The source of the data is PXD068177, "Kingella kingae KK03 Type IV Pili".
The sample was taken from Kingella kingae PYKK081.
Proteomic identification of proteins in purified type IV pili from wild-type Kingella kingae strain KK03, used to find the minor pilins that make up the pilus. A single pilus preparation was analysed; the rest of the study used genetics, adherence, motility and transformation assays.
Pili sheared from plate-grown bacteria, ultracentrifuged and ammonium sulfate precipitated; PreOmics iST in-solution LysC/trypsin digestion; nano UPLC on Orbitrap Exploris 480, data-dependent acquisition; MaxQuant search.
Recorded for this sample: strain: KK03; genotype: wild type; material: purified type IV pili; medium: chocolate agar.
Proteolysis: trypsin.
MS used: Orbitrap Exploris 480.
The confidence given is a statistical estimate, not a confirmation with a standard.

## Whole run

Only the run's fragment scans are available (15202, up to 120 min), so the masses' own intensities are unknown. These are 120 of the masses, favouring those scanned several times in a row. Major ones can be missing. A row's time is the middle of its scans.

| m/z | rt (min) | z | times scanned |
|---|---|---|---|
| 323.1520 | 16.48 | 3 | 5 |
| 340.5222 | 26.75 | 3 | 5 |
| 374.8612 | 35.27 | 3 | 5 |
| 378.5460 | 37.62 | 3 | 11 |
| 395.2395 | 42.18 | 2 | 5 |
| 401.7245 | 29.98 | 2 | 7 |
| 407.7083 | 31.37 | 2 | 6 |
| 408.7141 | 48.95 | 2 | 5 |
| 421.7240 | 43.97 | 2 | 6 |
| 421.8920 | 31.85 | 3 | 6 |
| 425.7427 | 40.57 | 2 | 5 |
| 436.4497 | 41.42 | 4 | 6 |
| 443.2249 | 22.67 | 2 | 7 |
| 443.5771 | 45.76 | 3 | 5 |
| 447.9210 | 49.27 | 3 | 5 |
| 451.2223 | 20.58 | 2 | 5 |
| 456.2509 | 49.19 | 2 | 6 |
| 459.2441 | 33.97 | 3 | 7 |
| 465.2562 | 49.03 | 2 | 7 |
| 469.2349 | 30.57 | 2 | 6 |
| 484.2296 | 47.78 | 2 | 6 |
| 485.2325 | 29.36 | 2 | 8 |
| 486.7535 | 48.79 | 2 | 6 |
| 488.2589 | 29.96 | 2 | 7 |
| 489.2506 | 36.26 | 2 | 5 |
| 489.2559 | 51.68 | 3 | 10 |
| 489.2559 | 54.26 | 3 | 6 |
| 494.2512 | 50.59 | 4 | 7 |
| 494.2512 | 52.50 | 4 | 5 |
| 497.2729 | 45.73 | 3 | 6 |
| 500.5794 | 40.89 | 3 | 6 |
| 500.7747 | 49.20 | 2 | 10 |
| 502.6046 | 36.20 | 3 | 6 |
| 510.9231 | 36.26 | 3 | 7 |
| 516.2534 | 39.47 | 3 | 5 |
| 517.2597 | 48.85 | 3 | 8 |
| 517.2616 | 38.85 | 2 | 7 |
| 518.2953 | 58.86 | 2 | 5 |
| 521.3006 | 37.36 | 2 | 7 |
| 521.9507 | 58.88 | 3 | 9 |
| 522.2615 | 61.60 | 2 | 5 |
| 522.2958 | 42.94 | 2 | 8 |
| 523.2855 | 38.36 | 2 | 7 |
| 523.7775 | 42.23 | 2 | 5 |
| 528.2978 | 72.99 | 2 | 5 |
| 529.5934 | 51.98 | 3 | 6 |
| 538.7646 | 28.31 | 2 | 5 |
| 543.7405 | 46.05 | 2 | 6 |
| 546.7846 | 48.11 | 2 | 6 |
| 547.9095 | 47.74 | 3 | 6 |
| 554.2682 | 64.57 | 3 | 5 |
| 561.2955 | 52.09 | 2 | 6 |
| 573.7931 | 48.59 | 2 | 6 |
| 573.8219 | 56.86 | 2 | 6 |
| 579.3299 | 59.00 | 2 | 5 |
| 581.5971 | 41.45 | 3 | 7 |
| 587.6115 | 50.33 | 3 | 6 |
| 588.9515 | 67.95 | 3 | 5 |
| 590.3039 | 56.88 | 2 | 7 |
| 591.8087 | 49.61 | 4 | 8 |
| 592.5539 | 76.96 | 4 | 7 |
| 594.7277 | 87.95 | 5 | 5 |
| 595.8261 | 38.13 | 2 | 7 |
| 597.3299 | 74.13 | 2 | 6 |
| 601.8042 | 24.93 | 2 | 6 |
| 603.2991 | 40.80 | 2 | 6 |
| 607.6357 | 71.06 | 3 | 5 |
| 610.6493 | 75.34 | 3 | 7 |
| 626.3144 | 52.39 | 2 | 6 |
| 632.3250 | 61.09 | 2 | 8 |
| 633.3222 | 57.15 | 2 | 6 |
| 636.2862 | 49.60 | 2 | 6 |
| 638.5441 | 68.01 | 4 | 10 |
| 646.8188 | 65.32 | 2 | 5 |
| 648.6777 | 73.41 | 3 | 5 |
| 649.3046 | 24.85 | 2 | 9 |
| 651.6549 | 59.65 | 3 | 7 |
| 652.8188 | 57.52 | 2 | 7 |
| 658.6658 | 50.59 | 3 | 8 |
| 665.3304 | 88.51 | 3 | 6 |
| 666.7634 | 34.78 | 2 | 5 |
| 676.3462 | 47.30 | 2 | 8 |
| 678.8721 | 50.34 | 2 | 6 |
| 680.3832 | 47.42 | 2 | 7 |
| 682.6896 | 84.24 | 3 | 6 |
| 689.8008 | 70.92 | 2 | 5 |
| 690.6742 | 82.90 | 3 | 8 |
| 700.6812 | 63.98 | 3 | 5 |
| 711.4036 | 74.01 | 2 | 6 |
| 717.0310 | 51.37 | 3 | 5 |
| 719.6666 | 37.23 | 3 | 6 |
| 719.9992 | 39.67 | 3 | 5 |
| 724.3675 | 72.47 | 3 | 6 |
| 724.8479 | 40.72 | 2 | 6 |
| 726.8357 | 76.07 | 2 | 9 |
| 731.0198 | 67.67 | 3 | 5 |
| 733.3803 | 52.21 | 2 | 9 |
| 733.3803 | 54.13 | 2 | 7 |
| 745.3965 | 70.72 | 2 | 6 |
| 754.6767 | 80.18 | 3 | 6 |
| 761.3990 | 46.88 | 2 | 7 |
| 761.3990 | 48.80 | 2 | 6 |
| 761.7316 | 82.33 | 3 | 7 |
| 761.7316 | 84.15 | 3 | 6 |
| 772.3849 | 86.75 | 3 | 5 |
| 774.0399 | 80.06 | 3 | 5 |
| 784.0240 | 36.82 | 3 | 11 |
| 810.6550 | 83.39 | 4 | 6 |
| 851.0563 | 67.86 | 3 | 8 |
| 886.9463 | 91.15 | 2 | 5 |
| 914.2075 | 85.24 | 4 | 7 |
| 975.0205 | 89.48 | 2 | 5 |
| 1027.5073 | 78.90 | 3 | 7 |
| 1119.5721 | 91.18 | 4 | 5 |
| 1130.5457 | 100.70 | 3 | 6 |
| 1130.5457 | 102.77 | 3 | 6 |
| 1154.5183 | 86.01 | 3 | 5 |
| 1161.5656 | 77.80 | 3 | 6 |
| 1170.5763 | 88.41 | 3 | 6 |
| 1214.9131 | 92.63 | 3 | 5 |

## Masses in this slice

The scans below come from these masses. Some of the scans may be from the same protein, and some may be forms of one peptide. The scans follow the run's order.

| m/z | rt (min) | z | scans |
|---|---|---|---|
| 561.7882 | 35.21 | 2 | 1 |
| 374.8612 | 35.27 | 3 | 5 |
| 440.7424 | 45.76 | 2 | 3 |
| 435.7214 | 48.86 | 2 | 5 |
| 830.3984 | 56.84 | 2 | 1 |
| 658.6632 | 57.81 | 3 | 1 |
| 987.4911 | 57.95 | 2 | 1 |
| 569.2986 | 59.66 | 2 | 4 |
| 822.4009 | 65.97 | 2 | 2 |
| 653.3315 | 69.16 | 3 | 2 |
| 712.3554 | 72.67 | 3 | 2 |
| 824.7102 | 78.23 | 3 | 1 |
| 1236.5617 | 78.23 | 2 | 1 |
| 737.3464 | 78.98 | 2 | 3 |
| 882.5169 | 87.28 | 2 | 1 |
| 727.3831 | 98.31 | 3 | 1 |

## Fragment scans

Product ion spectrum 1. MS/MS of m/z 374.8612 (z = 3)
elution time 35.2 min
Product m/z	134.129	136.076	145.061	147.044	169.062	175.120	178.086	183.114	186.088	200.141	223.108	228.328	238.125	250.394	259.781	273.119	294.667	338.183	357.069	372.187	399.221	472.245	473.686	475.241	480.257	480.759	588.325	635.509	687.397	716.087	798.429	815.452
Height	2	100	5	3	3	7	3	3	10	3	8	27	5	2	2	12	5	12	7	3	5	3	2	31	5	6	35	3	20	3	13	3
Putative peptide: YSGQVLHYR
Estimated confidence: almost certain
From: Transferrin binding protein-like solute binding protein (NCTC10529_01231, A0AAX2J3T2)
Ions assigned: Imm-Y at 136.076; SG internal at 145.061; y1 at 175.120; GQ internal at 186.088; a2 at 223.108; y3++ at 238.125; SGQ internal at 273.119; y4++ at 294.667; y2 at 338.183; SGQV internal at 372.187; y3 at 475.241; y8++ at 480.257; y8++ iso1 at 480.759; y4 at 588.325; y5 at 687.397; y6-NH3 at 798.429; y6 at 815.452

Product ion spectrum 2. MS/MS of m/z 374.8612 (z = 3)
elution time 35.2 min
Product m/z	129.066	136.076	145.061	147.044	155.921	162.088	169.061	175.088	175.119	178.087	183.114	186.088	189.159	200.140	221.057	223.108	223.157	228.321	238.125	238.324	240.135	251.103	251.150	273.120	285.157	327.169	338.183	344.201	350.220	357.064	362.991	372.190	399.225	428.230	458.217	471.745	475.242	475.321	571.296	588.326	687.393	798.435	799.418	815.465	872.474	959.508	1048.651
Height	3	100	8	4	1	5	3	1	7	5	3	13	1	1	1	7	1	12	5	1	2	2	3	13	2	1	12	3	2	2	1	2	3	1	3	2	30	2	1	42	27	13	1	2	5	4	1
Same precursor as scan 1 and at about the same time. The peaks in common include scan 1's y1, y2, y3, y3++, y4 and y5.
Putative peptide: YSGQVLHYR
Estimated confidence: almost certain
From: Transferrin binding protein-like solute binding protein (NCTC10529_01231, A0AAX2J3T2)
Ions assigned: Imm-Y at 136.076; SG internal at 145.061; y1 at 175.119; GQ internal at 186.088; a2 at 223.108; LH-CO internal at 223.157; y3++ at 238.125; b2 at 251.103; LH internal at 251.150; SGQ internal at 273.120; GQV internal at 285.157; y2 at 338.183; y5++ at 344.201; VLH internal at 350.220; SGQV internal at 372.190; y7-NH3++ at 428.230; y3-NH3 at 458.217; y8-NH3++ at 471.745; y3 at 475.242; y4-NH3 at 571.296; y4 at 588.326; y5 at 687.393; y6-NH3 at 798.435; y7 at 872.474; y8 at 959.508

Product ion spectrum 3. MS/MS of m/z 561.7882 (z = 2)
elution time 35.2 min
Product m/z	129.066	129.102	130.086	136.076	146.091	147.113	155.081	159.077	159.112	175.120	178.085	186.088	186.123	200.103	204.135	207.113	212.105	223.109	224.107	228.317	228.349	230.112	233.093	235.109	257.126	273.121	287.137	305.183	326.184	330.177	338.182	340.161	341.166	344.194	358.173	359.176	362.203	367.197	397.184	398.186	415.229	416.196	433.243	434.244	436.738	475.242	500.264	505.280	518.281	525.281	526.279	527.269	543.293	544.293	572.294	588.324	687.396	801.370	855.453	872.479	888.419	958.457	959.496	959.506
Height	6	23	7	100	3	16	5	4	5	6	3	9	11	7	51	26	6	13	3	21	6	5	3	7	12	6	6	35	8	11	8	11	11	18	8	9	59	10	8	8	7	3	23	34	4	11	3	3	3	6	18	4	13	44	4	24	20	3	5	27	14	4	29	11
The same neutral mass as scan 1, in a different charge state and at about the same time. The peaks in common include scan 1's y1, y2, y3, y4 and y5.
Putative peptide: YSGQVLHYR
Estimated confidence: almost certain
From: Transferrin binding protein-like solute binding protein (NCTC10529_01231, A0AAX2J3T2)
Ions assigned: Imm-Y at 136.076; y1 at 175.120; a2 at 223.109; b2-H2O at 233.093; SGQ internal at 273.121; y2 at 338.182; y5++ at 344.194; y7++ at 436.738; y3 at 475.242; y4 at 588.324; y5 at 687.396; y7-NH3 at 855.453; y7 at 872.479; y8 at 959.506

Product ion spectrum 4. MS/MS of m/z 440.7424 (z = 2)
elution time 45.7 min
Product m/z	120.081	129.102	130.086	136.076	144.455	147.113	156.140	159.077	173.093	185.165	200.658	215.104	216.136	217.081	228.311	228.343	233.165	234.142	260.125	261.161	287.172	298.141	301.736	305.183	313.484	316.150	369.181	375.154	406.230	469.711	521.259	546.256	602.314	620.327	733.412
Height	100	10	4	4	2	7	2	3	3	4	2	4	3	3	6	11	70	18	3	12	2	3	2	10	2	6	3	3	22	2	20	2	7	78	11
Putative peptide: FIVDTASK
Estimated confidence: almost certain
From: Transferrin binding protein-like solute binding protein (NCTC10529_01231, A0AAX2J3T2)
Ions assigned: Imm-F at 120.081; y1-H2O at 129.102; y1-NH3 at 130.086; y1 at 147.113; AS internal at 159.077; TA internal at 173.093; VD internal at 215.104; y2-H2O at 216.136; DT internal at 217.081; a2 at 233.165; y2 at 234.142; TAS internal at 260.125; b2 at 261.161; y3-H2O at 287.172; VDT-H2O internal at 298.141; y3 at 305.183; VDT internal at 316.150; DTAS internal at 375.154; y4 at 406.230; y5 at 521.259; y6-H2O at 602.314; y6 at 620.327; y7 at 733.412

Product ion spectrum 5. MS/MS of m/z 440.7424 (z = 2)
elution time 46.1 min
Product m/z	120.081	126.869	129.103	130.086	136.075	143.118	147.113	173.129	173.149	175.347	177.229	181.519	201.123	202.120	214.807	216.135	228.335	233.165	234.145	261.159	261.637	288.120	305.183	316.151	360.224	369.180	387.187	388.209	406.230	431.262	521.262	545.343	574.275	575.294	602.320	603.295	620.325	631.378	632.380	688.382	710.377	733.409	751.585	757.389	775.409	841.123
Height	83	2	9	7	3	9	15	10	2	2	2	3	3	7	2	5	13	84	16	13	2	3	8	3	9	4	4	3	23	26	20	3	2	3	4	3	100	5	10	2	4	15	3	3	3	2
Same precursor as scan 4 and at about the same time. The peaks in common include that scan's b2, y1, y2, y3, y4, y5, y6 and y7.
Putative peptide: FIVDTASK
Estimated confidence: almost certain
From: Transferrin binding protein-like solute binding protein (NCTC10529_01231, A0AAX2J3T2)
Ions assigned: Imm-F at 120.081; y1-H2O at 129.103; y1-NH3 at 130.086; y1 at 147.113; y2-H2O at 216.135; a2 at 233.165; y2 at 234.145; b2 at 261.159; DTA internal at 288.120; y3 at 305.183; VDT internal at 316.151; VDTA internal at 387.187; y4 at 406.230; y5 at 521.262; y6-H2O at 602.320; y6-NH3 at 603.295; y6 at 620.325; y7 at 733.409

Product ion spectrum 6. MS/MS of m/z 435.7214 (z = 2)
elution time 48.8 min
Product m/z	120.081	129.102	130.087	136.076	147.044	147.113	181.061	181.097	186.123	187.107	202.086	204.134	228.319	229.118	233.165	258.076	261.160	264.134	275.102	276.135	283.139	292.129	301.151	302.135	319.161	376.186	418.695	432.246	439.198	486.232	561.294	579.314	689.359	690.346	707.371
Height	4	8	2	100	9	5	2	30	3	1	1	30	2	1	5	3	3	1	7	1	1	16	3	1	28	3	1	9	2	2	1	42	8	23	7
Putative peptide: YQFIDGK
Estimated confidence: almost certain
From: Transferrin binding protein-like solute binding protein (NCTC10529_01231, A0AAX2J3T2)
Ions assigned: Imm-F at 120.081; y1-H2O at 129.102; y1-NH3 at 130.087; Imm-Y at 136.076; y1 at 147.113; y2-H2O at 186.123; y2-NH3 at 187.107; y2 at 204.134; ID internal at 229.118; FI-CO internal at 233.165; FI internal at 261.160; a2 at 264.134; b2-NH3 at 275.102; QF internal at 276.135; b2 at 292.129; y3-H2O at 301.151; y3-NH3 at 302.135; y3 at 319.161; FID internal at 376.186; y4 at 432.246; b3 at 439.198; y5 at 579.314; y6-H2O at 689.359; y6-NH3 at 690.346; y6 at 707.371

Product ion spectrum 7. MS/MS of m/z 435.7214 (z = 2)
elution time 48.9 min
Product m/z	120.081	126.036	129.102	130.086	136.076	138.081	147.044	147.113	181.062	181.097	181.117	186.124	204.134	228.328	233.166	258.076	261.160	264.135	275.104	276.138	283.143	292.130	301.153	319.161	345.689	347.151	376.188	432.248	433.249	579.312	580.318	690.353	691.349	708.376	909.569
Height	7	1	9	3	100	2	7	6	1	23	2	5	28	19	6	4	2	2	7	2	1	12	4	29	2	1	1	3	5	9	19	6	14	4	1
Same precursor as scan 6 and at about the same time. Shared peaks include scan 6's b2, y1, y2, y3, y4 and y5.
Putative peptide: YQFIDGK
Estimated confidence: almost certain
From: Transferrin binding protein-like solute binding protein (NCTC10529_01231, A0AAX2J3T2)
Ions assigned: Imm-F at 120.081; y1-H2O at 129.102; y1-NH3 at 130.086; Imm-Y at 136.076; y1 at 147.113; y2-H2O at 186.124; y2 at 204.134; FI-CO internal at 233.166; FI internal at 261.160; a2 at 264.135; b2-NH3 at 275.104; b2 at 292.130; y3-H2O at 301.153; y3 at 319.161; FID internal at 376.188; y4 at 432.248; y5 at 579.312; y6-NH3 at 690.353

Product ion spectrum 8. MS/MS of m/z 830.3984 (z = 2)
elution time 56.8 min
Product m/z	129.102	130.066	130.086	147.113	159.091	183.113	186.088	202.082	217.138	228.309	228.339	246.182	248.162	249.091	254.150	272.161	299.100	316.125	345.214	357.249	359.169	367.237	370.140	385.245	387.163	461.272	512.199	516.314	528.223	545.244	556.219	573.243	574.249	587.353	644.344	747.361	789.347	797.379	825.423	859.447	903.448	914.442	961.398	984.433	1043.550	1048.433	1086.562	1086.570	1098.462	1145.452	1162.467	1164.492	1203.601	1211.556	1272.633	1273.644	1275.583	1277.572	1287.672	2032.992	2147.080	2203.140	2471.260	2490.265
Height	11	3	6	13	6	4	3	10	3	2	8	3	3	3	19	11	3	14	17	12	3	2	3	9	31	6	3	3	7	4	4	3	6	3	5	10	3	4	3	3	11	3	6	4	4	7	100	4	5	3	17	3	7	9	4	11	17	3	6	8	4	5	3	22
Putative peptide: LSAIINSGDSSYM(ox)GTK
Estimated confidence: almost certain
From: Transferrin binding protein-like solute binding protein (NCTC10529_01231, A0AAX2J3T2)
Ions assigned: y1-H2O at 129.102; y1-NH3 at 130.086; y1 at 147.113; b2-H2O at 183.113; y2 at 248.162; b3-H2O at 254.150; b3 at 272.161; a4 at 357.249; b4-H2O at 367.237; b4 at 385.245; y7 at 789.347; y9 at 961.398; y10-CH4SO at 984.433; y10 at 1048.433; y11-NH3 at 1145.452; y11 at 1162.467; y12-CH4SO at 1211.556

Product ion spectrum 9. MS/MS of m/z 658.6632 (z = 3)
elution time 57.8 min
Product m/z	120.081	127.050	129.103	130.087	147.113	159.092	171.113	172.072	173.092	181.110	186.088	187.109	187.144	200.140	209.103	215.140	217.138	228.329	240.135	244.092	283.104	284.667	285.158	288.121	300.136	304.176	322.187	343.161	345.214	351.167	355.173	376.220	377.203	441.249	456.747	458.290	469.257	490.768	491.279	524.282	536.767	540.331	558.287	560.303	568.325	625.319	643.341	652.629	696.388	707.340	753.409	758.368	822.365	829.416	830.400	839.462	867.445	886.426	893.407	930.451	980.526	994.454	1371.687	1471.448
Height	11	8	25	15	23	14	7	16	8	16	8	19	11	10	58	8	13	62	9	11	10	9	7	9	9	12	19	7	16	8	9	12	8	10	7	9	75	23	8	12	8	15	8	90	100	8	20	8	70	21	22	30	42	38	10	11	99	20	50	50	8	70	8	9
Putative peptide: HALFVQGNLTADM(ox)PSGTAK
Estimated confidence: almost certain
From: Transferrin binding protein-like solute binding protein (NCTC10529_01231, A0AAX2J3T2)
Ions assigned: Imm-F at 120.081; y1-H2O at 129.103; y1-NH3 at 130.087; y1 at 147.113; GN internal at 172.072; TA internal at 173.092; a2 at 181.110; QG internal at 186.088; LT-CO internal at 187.144; y2-H2O at 200.140; b2 at 209.103; LT internal at 215.140; b5++ at 284.667; VQG internal at 285.158; TAD internal at 288.121; b3-H2O at 304.176; b3 at 322.187; PSGT internal at 343.161; y4 at 376.220; b7++ at 377.203; b4 at 469.257; b9++ at 490.768; a5 at 540.331; y6 at 560.303; b5 at 568.325; b12-H2O++ at 625.319; y7-CH4SO at 643.341; b6 at 696.388; y7 at 707.340; b7 at 753.409; y8-CH4SO at 758.368; y8 at 822.365; b8 at 867.445; y9 at 893.407; y10-CH4SO at 930.451; b9 at 980.526; y10 at 994.454

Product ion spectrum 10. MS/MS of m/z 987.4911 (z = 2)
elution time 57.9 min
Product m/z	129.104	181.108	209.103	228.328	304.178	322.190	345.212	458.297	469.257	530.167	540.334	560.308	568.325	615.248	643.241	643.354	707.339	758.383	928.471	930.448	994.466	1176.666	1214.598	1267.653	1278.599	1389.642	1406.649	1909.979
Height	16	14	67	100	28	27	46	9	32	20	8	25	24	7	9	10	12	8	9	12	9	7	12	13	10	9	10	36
Same neutral mass as scan 9, in a different charge state and at about the same time. The peaks in common include that scan's b2, b3, b4, b5, y6, y7 and y10.
Putative peptide: HALFVQGNLTADM(ox)PSGTAK
Estimated confidence: highly likely
From: Transferrin binding protein-like solute binding protein (NCTC10529_01231, A0AAX2J3T2)
Ions assigned: y1-H2O at 129.104; a2 at 181.108; b2 at 209.103; b3-H2O at 304.178; b3 at 322.190; b4 at 469.257; a5 at 540.334; y6 at 560.308; b5 at 568.325; y7 at 707.339; y10-CH4SO at 930.448; y10 at 994.466; y13-CH4SO at 1214.598; b12 at 1267.653; y13 at 1278.599; y14-NH3 at 1389.642; y14 at 1406.649

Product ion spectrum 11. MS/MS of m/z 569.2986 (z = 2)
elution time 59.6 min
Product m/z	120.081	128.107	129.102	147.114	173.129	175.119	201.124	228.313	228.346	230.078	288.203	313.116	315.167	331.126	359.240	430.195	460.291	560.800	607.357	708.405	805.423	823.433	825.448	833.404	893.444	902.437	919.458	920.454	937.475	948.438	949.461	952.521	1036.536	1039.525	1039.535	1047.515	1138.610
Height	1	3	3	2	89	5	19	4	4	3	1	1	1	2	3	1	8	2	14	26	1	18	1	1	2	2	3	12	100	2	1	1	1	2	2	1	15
Putative peptide: TVNDTFTALR
Estimated confidence: almost certain
From: Transferrin binding protein-like solute binding protein (NCTC10529_01231, A0AAX2J3T2)
Ions assigned: Imm-F at 120.081; a2 at 173.129; y1 at 175.119; b2 at 201.124; ND internal at 230.078; y2 at 288.203; NDT-H2O internal at 313.116; b3 at 315.167; NDT internal at 331.126; y3 at 359.240; b4 at 430.195; y4 at 460.291; y5 at 607.357; y6 at 708.405; y7-H2O at 805.423; y7 at 823.433; y8-H2O at 919.458; y8-NH3 at 920.454; y8 at 937.475; y9 at 1036.536

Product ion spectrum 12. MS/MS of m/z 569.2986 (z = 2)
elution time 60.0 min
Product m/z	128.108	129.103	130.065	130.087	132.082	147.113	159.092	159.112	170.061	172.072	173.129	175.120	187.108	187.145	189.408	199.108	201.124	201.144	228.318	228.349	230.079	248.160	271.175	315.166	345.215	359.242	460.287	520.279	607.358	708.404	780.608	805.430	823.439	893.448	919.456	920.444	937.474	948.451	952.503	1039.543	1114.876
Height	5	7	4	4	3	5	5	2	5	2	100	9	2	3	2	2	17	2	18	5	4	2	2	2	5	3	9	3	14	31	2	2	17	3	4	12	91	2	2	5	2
Same precursor as scan 11 and at about the same time. Shared peaks include scan 11's b3, y1, y3, y4, y5, y6, y7 and y8.
Putative peptide: TVNDTFTALR
Estimated confidence: almost certain
From: Transferrin binding protein-like solute binding protein (NCTC10529_01231, A0AAX2J3T2)
Ions assigned: a2 at 173.129; y1 at 175.120; b2 at 201.124; ND internal at 230.079; y2-NH3 at 271.175; b3 at 315.166; y3 at 359.242; y4 at 460.287; y5 at 607.358; y6 at 708.404; y7-H2O at 805.430; y7 at 823.439; y8-H2O at 919.456; y8-NH3 at 920.444; y8 at 937.474

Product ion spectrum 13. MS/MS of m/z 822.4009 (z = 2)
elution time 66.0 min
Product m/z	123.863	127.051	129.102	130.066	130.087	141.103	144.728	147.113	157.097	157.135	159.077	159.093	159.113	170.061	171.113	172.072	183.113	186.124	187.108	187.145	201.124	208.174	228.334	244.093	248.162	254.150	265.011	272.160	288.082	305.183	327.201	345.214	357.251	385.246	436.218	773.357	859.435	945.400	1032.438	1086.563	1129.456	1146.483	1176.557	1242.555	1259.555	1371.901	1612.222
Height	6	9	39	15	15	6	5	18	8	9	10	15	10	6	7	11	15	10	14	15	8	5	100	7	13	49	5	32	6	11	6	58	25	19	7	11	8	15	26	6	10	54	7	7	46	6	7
Against scan 8, the neutral mass is about 16.00 Da lighter. The peaks in common include scan 8's b3, b4, y1 and y2. Shifted by that mass: that scan's y7 to 773.357, y9 to 945.400, y10 to 1032.438, y11 to 1146.483.
Putative peptide: LSAIINSGDSSYMGTK
Estimated confidence: almost certain
From: Transferrin binding protein-like solute binding protein (NCTC10529_01231, A0AAX2J3T2)
Ions assigned: y1-H2O at 129.102; y1-NH3 at 130.087; y1 at 147.113; SA internal at 159.077; b2-H2O at 183.113; b2 at 201.124; y2 at 248.162; b3-H2O at 254.150; b3 at 272.160; y3 at 305.183; a4 at 357.251; b4 at 385.246; y4 at 436.218; y7 at 773.357; y9 at 945.400; y10 at 1032.438; y11-NH3 at 1129.456; y11 at 1146.483; y12-NH3 at 1242.555; y12 at 1259.555

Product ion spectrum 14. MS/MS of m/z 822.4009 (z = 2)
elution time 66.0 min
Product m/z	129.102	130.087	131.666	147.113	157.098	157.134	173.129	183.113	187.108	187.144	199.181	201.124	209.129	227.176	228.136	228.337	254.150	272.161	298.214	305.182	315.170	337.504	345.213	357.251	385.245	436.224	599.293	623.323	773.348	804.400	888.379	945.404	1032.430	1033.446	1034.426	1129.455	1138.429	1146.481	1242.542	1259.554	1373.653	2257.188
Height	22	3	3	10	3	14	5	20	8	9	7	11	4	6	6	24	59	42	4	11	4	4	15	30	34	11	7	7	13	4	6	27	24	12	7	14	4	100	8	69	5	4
The same precursor as scan 13 and at about the same time. Recurring here: that scan's y1, y3, y4, y7, y9, y10, y11 and y12.
Putative peptide: LSAIINSGDSSYMGTK
Estimated confidence: almost certain
From: Transferrin binding protein-like solute binding protein (NCTC10529_01231, A0AAX2J3T2)
Ions assigned: y1-H2O at 129.102; y1-NH3 at 130.087; y1 at 147.113; a2 at 173.129; b2-H2O at 183.113; II-CO internal at 199.181; b2 at 201.124; II internal at 227.176; IN internal at 228.136; b3-H2O at 254.150; b3 at 272.161; AII internal at 298.214; y3 at 305.182; a4 at 357.251; b4 at 385.245; y4 at 436.224; y5 at 599.293; y7 at 773.348; y8 at 888.379; y9 at 945.404; y10 at 1032.430; y11-NH3 at 1129.455; y11 at 1146.481; y12-NH3 at 1242.542; y12 at 1259.554

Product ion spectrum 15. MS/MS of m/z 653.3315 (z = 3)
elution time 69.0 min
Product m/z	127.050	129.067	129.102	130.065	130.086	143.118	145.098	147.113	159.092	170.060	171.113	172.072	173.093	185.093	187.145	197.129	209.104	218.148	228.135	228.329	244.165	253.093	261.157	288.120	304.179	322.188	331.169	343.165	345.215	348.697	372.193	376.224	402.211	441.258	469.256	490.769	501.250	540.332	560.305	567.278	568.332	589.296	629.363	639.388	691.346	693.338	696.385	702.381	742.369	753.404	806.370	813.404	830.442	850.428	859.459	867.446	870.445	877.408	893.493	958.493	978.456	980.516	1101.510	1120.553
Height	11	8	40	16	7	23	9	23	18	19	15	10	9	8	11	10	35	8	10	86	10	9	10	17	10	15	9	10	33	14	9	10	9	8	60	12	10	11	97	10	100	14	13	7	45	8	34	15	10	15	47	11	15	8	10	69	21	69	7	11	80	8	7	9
Against scan 10, this peptide measures about 15.99 Da lighter. The peaks in common include that scan's b2, b3, b4, b5 and y6. Shifted by that mass: that scan's y7 to 691.346, y10 to 978.456.
Putative peptide: HALFVQGNLTADMPSGTAK
Estimated confidence: almost certain
From: Transferrin binding protein-like solute binding protein (NCTC10529_01231, A0AAX2J3T2)
Ions assigned: y1-H2O at 129.102; y1-NH3 at 130.086; TA-CO internal at 145.098; y1 at 147.113; GN internal at 172.072; TA internal at 173.093; PS internal at 185.093; b2 at 209.104; y2 at 218.148; VQ internal at 228.135; TAD internal at 288.120; b3-H2O at 304.179; b3 at 322.188; b6++ at 348.697; y4 at 376.224; a4 at 441.258; b4 at 469.256; b9++ at 490.769; a5 at 540.332; y6 at 560.305; b5 at 568.332; y7 at 691.346; b6 at 696.385; b7 at 753.404; y8 at 806.370; b8-NH3 at 850.428; b8 at 867.446; y9 at 877.408; y10 at 978.456
Likely also present: QTGTITSAQLQQLAQENK, charge 3, m/z 653.68; its peaks: y2 at 261.157; y5 at 589.296; y6 at 702.381; y7 at 830.442; y8 at 958.493

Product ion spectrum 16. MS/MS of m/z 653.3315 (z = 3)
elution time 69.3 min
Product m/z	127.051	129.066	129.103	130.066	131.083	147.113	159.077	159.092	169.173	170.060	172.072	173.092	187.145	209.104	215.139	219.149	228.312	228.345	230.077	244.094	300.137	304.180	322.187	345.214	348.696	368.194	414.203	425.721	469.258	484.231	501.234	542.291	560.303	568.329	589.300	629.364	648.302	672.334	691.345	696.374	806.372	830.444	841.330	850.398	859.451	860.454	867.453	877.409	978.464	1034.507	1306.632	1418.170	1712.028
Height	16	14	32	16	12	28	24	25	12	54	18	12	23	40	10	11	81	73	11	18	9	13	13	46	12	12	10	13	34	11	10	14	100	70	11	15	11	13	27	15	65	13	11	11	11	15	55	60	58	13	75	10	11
Same precursor as scan 15 and at about the same time. Shared peaks include that scan's b6++, b8, y1, y6, y7, y8, y9 and y10.
Putative peptide: HALFVQGNLTADMPSGTAK
Estimated confidence: almost certain
From: Transferrin binding protein-like solute binding protein (NCTC10529_01231, A0AAX2J3T2)
Ions assigned: y1-H2O at 129.103; GT-CO internal at 131.083; y1 at 147.113; GT internal at 159.077; GN internal at 172.072; TA internal at 173.092; LT-CO internal at 187.145; b2 at 209.104; LT internal at 215.139; b3-H2O at 304.180; b3 at 322.187; b6++ at 348.696; b7-H2O++ at 368.194; b8-NH3++ at 425.721; b4 at 469.258; y6-H2O at 542.291; y6 at 560.303; b5 at 568.329; y7 at 691.345; b6 at 696.374; y8 at 806.372; b8 at 867.453; y9 at 877.409; y10 at 978.464

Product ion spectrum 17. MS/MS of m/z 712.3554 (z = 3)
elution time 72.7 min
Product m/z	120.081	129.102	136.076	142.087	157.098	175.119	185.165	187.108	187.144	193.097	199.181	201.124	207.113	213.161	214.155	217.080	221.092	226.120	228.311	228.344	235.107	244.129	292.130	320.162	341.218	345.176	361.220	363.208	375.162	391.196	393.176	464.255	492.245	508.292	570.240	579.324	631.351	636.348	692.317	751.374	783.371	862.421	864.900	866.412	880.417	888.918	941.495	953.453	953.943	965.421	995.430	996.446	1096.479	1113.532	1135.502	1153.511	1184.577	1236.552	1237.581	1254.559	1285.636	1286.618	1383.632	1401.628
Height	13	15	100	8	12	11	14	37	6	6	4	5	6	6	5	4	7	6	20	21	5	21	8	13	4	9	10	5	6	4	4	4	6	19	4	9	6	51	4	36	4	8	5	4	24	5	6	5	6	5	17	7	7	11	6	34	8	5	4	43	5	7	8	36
Putative peptide: IVQIGDSHTAGDYFTNQLR
Estimated confidence: highly likely
From: SGNH hydrolase-type esterase domain-containing protein (NCTC10529_01645, A0AAX2J4V0)
Ions assigned: Imm-F at 120.081; Imm-Y at 136.076; y1 at 175.119; a2 at 185.165; b2 at 213.161; b3 at 341.218; y5 at 631.351; y16-H2O++ at 888.918; y7 at 941.495; y17-NH3++ at 953.453; y9 at 1113.532; y10 at 1184.577; y11 at 1285.636

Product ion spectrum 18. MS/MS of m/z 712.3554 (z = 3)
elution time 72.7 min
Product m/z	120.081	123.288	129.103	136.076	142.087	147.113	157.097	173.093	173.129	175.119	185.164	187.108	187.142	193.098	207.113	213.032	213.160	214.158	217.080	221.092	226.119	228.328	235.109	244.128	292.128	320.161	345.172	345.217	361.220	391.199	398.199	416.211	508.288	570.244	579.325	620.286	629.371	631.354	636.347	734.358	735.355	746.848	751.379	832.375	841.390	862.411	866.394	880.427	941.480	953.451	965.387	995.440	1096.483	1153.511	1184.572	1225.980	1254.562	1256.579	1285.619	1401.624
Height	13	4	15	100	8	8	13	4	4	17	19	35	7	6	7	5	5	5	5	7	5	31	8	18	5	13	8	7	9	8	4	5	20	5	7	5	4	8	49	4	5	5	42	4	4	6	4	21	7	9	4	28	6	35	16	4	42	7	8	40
Same precursor as scan 17 and at about the same time. Recurring here: that scan's b2, y1, y5, y7, y10 and y11.
Putative peptide: IVQIGDSHTAGDYFTNQLR
Estimated confidence: highly likely
From: SGNH hydrolase-type esterase domain-containing protein (NCTC10529_01645, A0AAX2J4V0)
Ions assigned: Imm-F at 120.081; Imm-Y at 136.076; y1 at 175.119; a2 at 185.164; b2 at 213.160; y5 at 631.354; y13-NH3++ at 746.848; y15-H2O++ at 832.375; y15++ at 841.390; y7 at 941.480; y17-NH3++ at 953.451; y10 at 1184.572; y11 at 1285.619

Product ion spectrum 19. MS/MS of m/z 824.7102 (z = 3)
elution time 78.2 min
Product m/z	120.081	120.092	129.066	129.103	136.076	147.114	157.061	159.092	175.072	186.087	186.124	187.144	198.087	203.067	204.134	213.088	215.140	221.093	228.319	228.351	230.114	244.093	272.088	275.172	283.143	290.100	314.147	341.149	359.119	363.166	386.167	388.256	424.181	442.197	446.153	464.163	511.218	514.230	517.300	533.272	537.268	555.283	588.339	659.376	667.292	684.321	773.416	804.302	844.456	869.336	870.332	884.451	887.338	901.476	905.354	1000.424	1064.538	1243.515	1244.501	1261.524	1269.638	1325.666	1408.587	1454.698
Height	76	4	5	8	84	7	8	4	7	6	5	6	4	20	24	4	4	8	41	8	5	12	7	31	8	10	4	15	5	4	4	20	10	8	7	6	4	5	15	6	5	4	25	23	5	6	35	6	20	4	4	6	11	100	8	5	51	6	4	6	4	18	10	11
Putative peptide: SDSSSPDQTIEGGFYGANAAEIAGK
Estimated confidence: almost certain
From: Transferrin binding protein-like solute binding protein (NCTC10529_01231, A0AAX2J3T2)
Ions assigned: Imm-F at 120.081; GA internal at 129.066; y1-H2O at 129.103; Imm-Y at 136.076; y1 at 147.114; a2 at 175.072; AN internal at 186.087; y2-H2O at 186.124; TI-CO internal at 187.144; b2 at 203.067; y2 at 204.134; PD internal at 213.088; TI internal at 215.140; YG internal at 221.093; QT internal at 230.114; DQ internal at 244.093; b3-H2O at 272.088; y3 at 275.172; b3 at 290.100; GANA internal at 314.147; PDQ internal at 341.149; b4-H2O at 359.119; NAAE internal at 386.167; y4 at 388.256; PDQT internal at 442.197; b5-H2O at 446.153; b5 at 464.163; y5 at 517.300; PDQTI internal at 555.283; y6 at 588.339; y7 at 659.376; PDQTIE internal at 684.321; y8 at 773.416; b8 at 804.302; y9 at 844.456; y10-NH3 at 884.451; b9-H2O at 887.338; y10 at 901.476; b9 at 905.354; b10-H2O at 1000.424; y11 at 1064.538; b13-H2O at 1243.515; b13-NH3 at 1244.501; b13 at 1261.524; y14 at 1325.666; b14 at 1408.587; y15 at 1454.698

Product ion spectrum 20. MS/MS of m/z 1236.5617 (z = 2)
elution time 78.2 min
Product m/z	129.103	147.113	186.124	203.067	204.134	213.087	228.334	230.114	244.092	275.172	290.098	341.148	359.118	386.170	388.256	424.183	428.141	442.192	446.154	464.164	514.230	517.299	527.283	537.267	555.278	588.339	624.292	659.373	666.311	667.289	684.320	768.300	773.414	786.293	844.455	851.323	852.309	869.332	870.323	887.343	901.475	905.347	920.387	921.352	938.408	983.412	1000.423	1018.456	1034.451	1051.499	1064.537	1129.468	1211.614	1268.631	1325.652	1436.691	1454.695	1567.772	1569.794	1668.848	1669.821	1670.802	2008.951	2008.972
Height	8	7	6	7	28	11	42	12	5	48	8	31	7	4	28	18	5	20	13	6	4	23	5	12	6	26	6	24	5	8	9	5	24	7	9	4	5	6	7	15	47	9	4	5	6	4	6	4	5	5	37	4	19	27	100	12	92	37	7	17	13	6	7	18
The same neutral mass as scan 19, in a different charge state and at about the same time. Shared peaks include that scan's y6, y7, y8, y9, y10, y11, y14 and y15.
Putative peptide: SDSSSPDQTIEGGFYGANAAEIAGK
Estimated confidence: almost certain
From: Transferrin binding protein-like solute binding protein (NCTC10529_01231, A0AAX2J3T2)
Ions assigned: y1-H2O at 129.103; y1 at 147.113; y2-H2O at 186.124; b2 at 203.067; y2 at 204.134; PD internal at 213.087; QT internal at 230.114; DQ internal at 244.092; y3 at 275.172; b3 at 290.098; PDQ internal at 341.148; b4-H2O at 359.118; NAAE internal at 386.170; y4 at 388.256; PDQT internal at 442.192; b5-H2O at 446.154; b5 at 464.164; y5 at 517.299; PDQTI internal at 555.278; y6 at 588.339; y7 at 659.373; PDQTIE internal at 684.320; y8 at 773.414; b8-H2O at 786.293; y9 at 844.455; b9-H2O at 887.343; y10 at 901.475; b9 at 905.347; b10-H2O at 1000.423; y11 at 1064.537; b11-H2O at 1129.468; y12 at 1211.614; y13 at 1268.631; y14 at 1325.652; y15-H2O at 1436.691; y15 at 1454.695; y16 at 1567.772; y20 at 2008.951

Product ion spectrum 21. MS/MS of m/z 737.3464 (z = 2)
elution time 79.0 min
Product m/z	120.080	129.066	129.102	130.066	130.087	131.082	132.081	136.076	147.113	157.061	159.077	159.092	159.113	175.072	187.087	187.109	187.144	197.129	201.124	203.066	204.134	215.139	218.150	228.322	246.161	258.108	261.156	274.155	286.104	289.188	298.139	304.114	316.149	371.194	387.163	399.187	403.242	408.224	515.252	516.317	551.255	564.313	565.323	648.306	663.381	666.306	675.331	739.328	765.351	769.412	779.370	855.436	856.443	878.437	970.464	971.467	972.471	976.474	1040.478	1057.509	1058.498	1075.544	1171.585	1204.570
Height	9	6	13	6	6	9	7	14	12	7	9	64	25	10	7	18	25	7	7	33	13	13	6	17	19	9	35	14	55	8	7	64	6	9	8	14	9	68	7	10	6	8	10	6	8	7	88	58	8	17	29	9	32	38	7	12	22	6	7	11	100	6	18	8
Putative peptide: SDTLSDSGFGVFGGK
Estimated confidence: almost certain
From: Transferrin binding protein-like solute binding protein (NCTC10529_01231, A0AAX2J3T2)
Ions assigned: Imm-F at 120.080; y1-H2O at 129.102; y1-NH3 at 130.087; y1 at 147.113; a2 at 175.072; y2-NH3 at 187.109; b2 at 203.066; y2 at 204.134; y3 at 261.156; b3-H2O at 286.104; LSD-H2O internal at 298.139; b3 at 304.114; LSD internal at 316.149; b4-H2O at 399.187; y4 at 408.224; y6 at 564.313; y9 at 855.436; y10 at 970.464; y11-NH3 at 1040.478

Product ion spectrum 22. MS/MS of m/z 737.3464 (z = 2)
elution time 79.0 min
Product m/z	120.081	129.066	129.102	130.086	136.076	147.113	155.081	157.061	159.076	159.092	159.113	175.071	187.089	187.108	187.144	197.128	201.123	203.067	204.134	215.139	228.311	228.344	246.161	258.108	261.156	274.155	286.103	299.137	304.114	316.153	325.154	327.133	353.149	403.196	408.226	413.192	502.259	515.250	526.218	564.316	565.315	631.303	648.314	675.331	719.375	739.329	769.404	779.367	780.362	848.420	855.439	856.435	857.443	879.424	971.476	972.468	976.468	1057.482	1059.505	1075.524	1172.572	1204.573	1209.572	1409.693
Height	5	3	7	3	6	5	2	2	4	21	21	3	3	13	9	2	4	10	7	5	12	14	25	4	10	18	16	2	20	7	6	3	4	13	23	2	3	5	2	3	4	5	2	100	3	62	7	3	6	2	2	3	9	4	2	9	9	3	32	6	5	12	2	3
Same precursor as scan 21 and at about the same time. Shared peaks include scan 21's b2, b3, y1, y2, y3, y4, y6 and y9.
Putative peptide: SDTLSDSGFGVFGGK
Estimated confidence: almost certain
From: Transferrin binding protein-like solute binding protein (NCTC10529_01231, A0AAX2J3T2)
Ions assigned: Imm-F at 120.081; y1-H2O at 129.102; y1-NH3 at 130.086; y1 at 147.113; a2 at 175.071; y2-NH3 at 187.108; b2 at 203.067; y2 at 204.134; y3 at 261.156; b3-H2O at 286.103; b3 at 304.114; y4 at 408.226; y6 at 564.316; y9 at 855.439; y11 at 1057.482

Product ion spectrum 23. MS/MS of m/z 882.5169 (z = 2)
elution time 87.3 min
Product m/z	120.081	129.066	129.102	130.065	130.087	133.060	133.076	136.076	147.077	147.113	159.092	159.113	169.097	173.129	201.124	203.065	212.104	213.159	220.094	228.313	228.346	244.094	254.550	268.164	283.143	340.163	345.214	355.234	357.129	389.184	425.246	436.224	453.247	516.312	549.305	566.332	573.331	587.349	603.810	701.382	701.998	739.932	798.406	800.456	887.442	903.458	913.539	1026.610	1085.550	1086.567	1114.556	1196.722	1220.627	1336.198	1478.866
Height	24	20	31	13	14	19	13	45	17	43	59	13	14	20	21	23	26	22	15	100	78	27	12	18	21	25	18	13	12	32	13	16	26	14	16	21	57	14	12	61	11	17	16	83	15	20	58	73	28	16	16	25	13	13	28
Putative peptide: ATLPNAGILIVGAPESLK
Estimated confidence: highly likely
From: SGNH hydrolase-type esterase domain-containing protein (NCTC10529_01645, A0AAX2J4V0)
Ions assigned: y1-H2O at 129.102; y1-NH3 at 130.087; y1 at 147.113; b3-H2O at 268.164; PNA internal at 283.143; PNAG internal at 340.163; AGIL internal at 355.234; PNAGI internal at 453.247; PNAGIL internal at 566.332; y5 at 573.331; y7 at 701.382; y15++ at 739.932; y8 at 800.456; y9 at 913.539; y10 at 1026.610; y12 at 1196.722; y15 at 1478.866

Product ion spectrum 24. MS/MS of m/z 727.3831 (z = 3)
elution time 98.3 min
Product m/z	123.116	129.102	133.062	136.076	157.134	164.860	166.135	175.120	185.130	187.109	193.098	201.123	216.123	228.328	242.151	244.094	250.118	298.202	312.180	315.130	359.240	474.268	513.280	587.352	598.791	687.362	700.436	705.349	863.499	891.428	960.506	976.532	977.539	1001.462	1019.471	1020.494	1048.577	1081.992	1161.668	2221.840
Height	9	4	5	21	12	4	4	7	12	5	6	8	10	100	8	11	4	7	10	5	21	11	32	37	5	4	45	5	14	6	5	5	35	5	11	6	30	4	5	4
Putative peptide: ALGYQTAADQLANYLIDLAR
Estimated confidence: almost certain
From: SGNH hydrolase-type esterase domain-containing protein (NCTC10529_01645, A0AAX2J4V0)
Ions assigned: Imm-Y at 136.076; a2 at 157.134; y1 at 175.120; b2 at 185.130; b3 at 242.151; DQ internal at 244.094; ADQ internal at 315.130; y3 at 359.240; y4 at 474.268; y5 at 587.352; y6 at 700.436; b7 at 705.349; y7 at 863.499; b9 at 891.428; y8-NH3 at 960.506; y8 at 977.539; b10-H2O at 1001.462; b10 at 1019.471; y9 at 1048.577; y10 at 1161.668

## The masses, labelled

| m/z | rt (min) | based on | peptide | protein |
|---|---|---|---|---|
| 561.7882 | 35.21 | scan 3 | YSGQVLHYR | Transferrin binding protein-like solute binding protein (A0AAX2J3T2) |
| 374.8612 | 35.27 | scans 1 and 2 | YSGQVLHYR | Transferrin binding protein-like solute binding protein (A0AAX2J3T2) |
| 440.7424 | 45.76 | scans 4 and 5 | FIVDTASK | Transferrin binding protein-like solute binding protein (A0AAX2J3T2) |
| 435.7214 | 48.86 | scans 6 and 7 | YQFIDGK | Transferrin binding protein-like solute binding protein (A0AAX2J3T2) |
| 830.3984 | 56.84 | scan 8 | LSAIINSGDSSYM(ox)GTK | Transferrin binding protein-like solute binding protein (A0AAX2J3T2) |
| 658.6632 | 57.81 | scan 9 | HALFVQGNLTADM(ox)PSGTAK | Transferrin binding protein-like solute binding protein (A0AAX2J3T2) |
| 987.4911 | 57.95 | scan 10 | HALFVQGNLTADM(ox)PSGTAK | Transferrin binding protein-like solute binding protein (A0AAX2J3T2) |
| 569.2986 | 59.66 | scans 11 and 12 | TVNDTFTALR | Transferrin binding protein-like solute binding protein (A0AAX2J3T2) |
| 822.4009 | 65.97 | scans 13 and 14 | LSAIINSGDSSYMGTK | Transferrin binding protein-like solute binding protein (A0AAX2J3T2) |
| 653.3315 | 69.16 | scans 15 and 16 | HALFVQGNLTADMPSGTAK | Transferrin binding protein-like solute binding protein (A0AAX2J3T2) |
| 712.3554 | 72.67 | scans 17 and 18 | IVQIGDSHTAGDYFTNQLR | SGNH hydrolase-type esterase domain-containing protein (A0AAX2J4V0) |
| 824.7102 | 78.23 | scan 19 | SDSSSPDQTIEGGFYGANAAEIAGK | Transferrin binding protein-like solute binding protein (A0AAX2J3T2) |
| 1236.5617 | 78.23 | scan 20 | SDSSSPDQTIEGGFYGANAAEIAGK | Transferrin binding protein-like solute binding protein (A0AAX2J3T2) |
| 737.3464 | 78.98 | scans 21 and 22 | SDTLSDSGFGVFGGK | Transferrin binding protein-like solute binding protein (A0AAX2J3T2) |
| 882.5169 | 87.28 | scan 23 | ATLPNAGILIVGAPESLK | SGNH hydrolase-type esterase domain-containing protein (A0AAX2J4V0) |
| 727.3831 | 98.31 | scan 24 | ALGYQTAADQLANYLIDLAR | SGNH hydrolase-type esterase domain-containing protein (A0AAX2J4V0) |

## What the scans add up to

- Scans 1, 2, 3, 4, 5, 6, 7, 8, 9, 10, 11, 12, 13, 14, 15, 16, 19, 20, 21 and 22: 8 peptides of Transferrin binding protein-like solute binding protein (NCTC10529_01231, A0AAX2J3T2). These scans cover residues 118-125, 129-138, 184-211, 247-262 and 275-321 of its 325 residues.
- Scans 17, 18, 23 and 24: 3 peptides of SGNH hydrolase-type esterase domain-containing protein (NCTC10529_01645, A0AAX2J4V0). These scans cover residues 62-80, 286-303 and 365-384 of its 384 residues.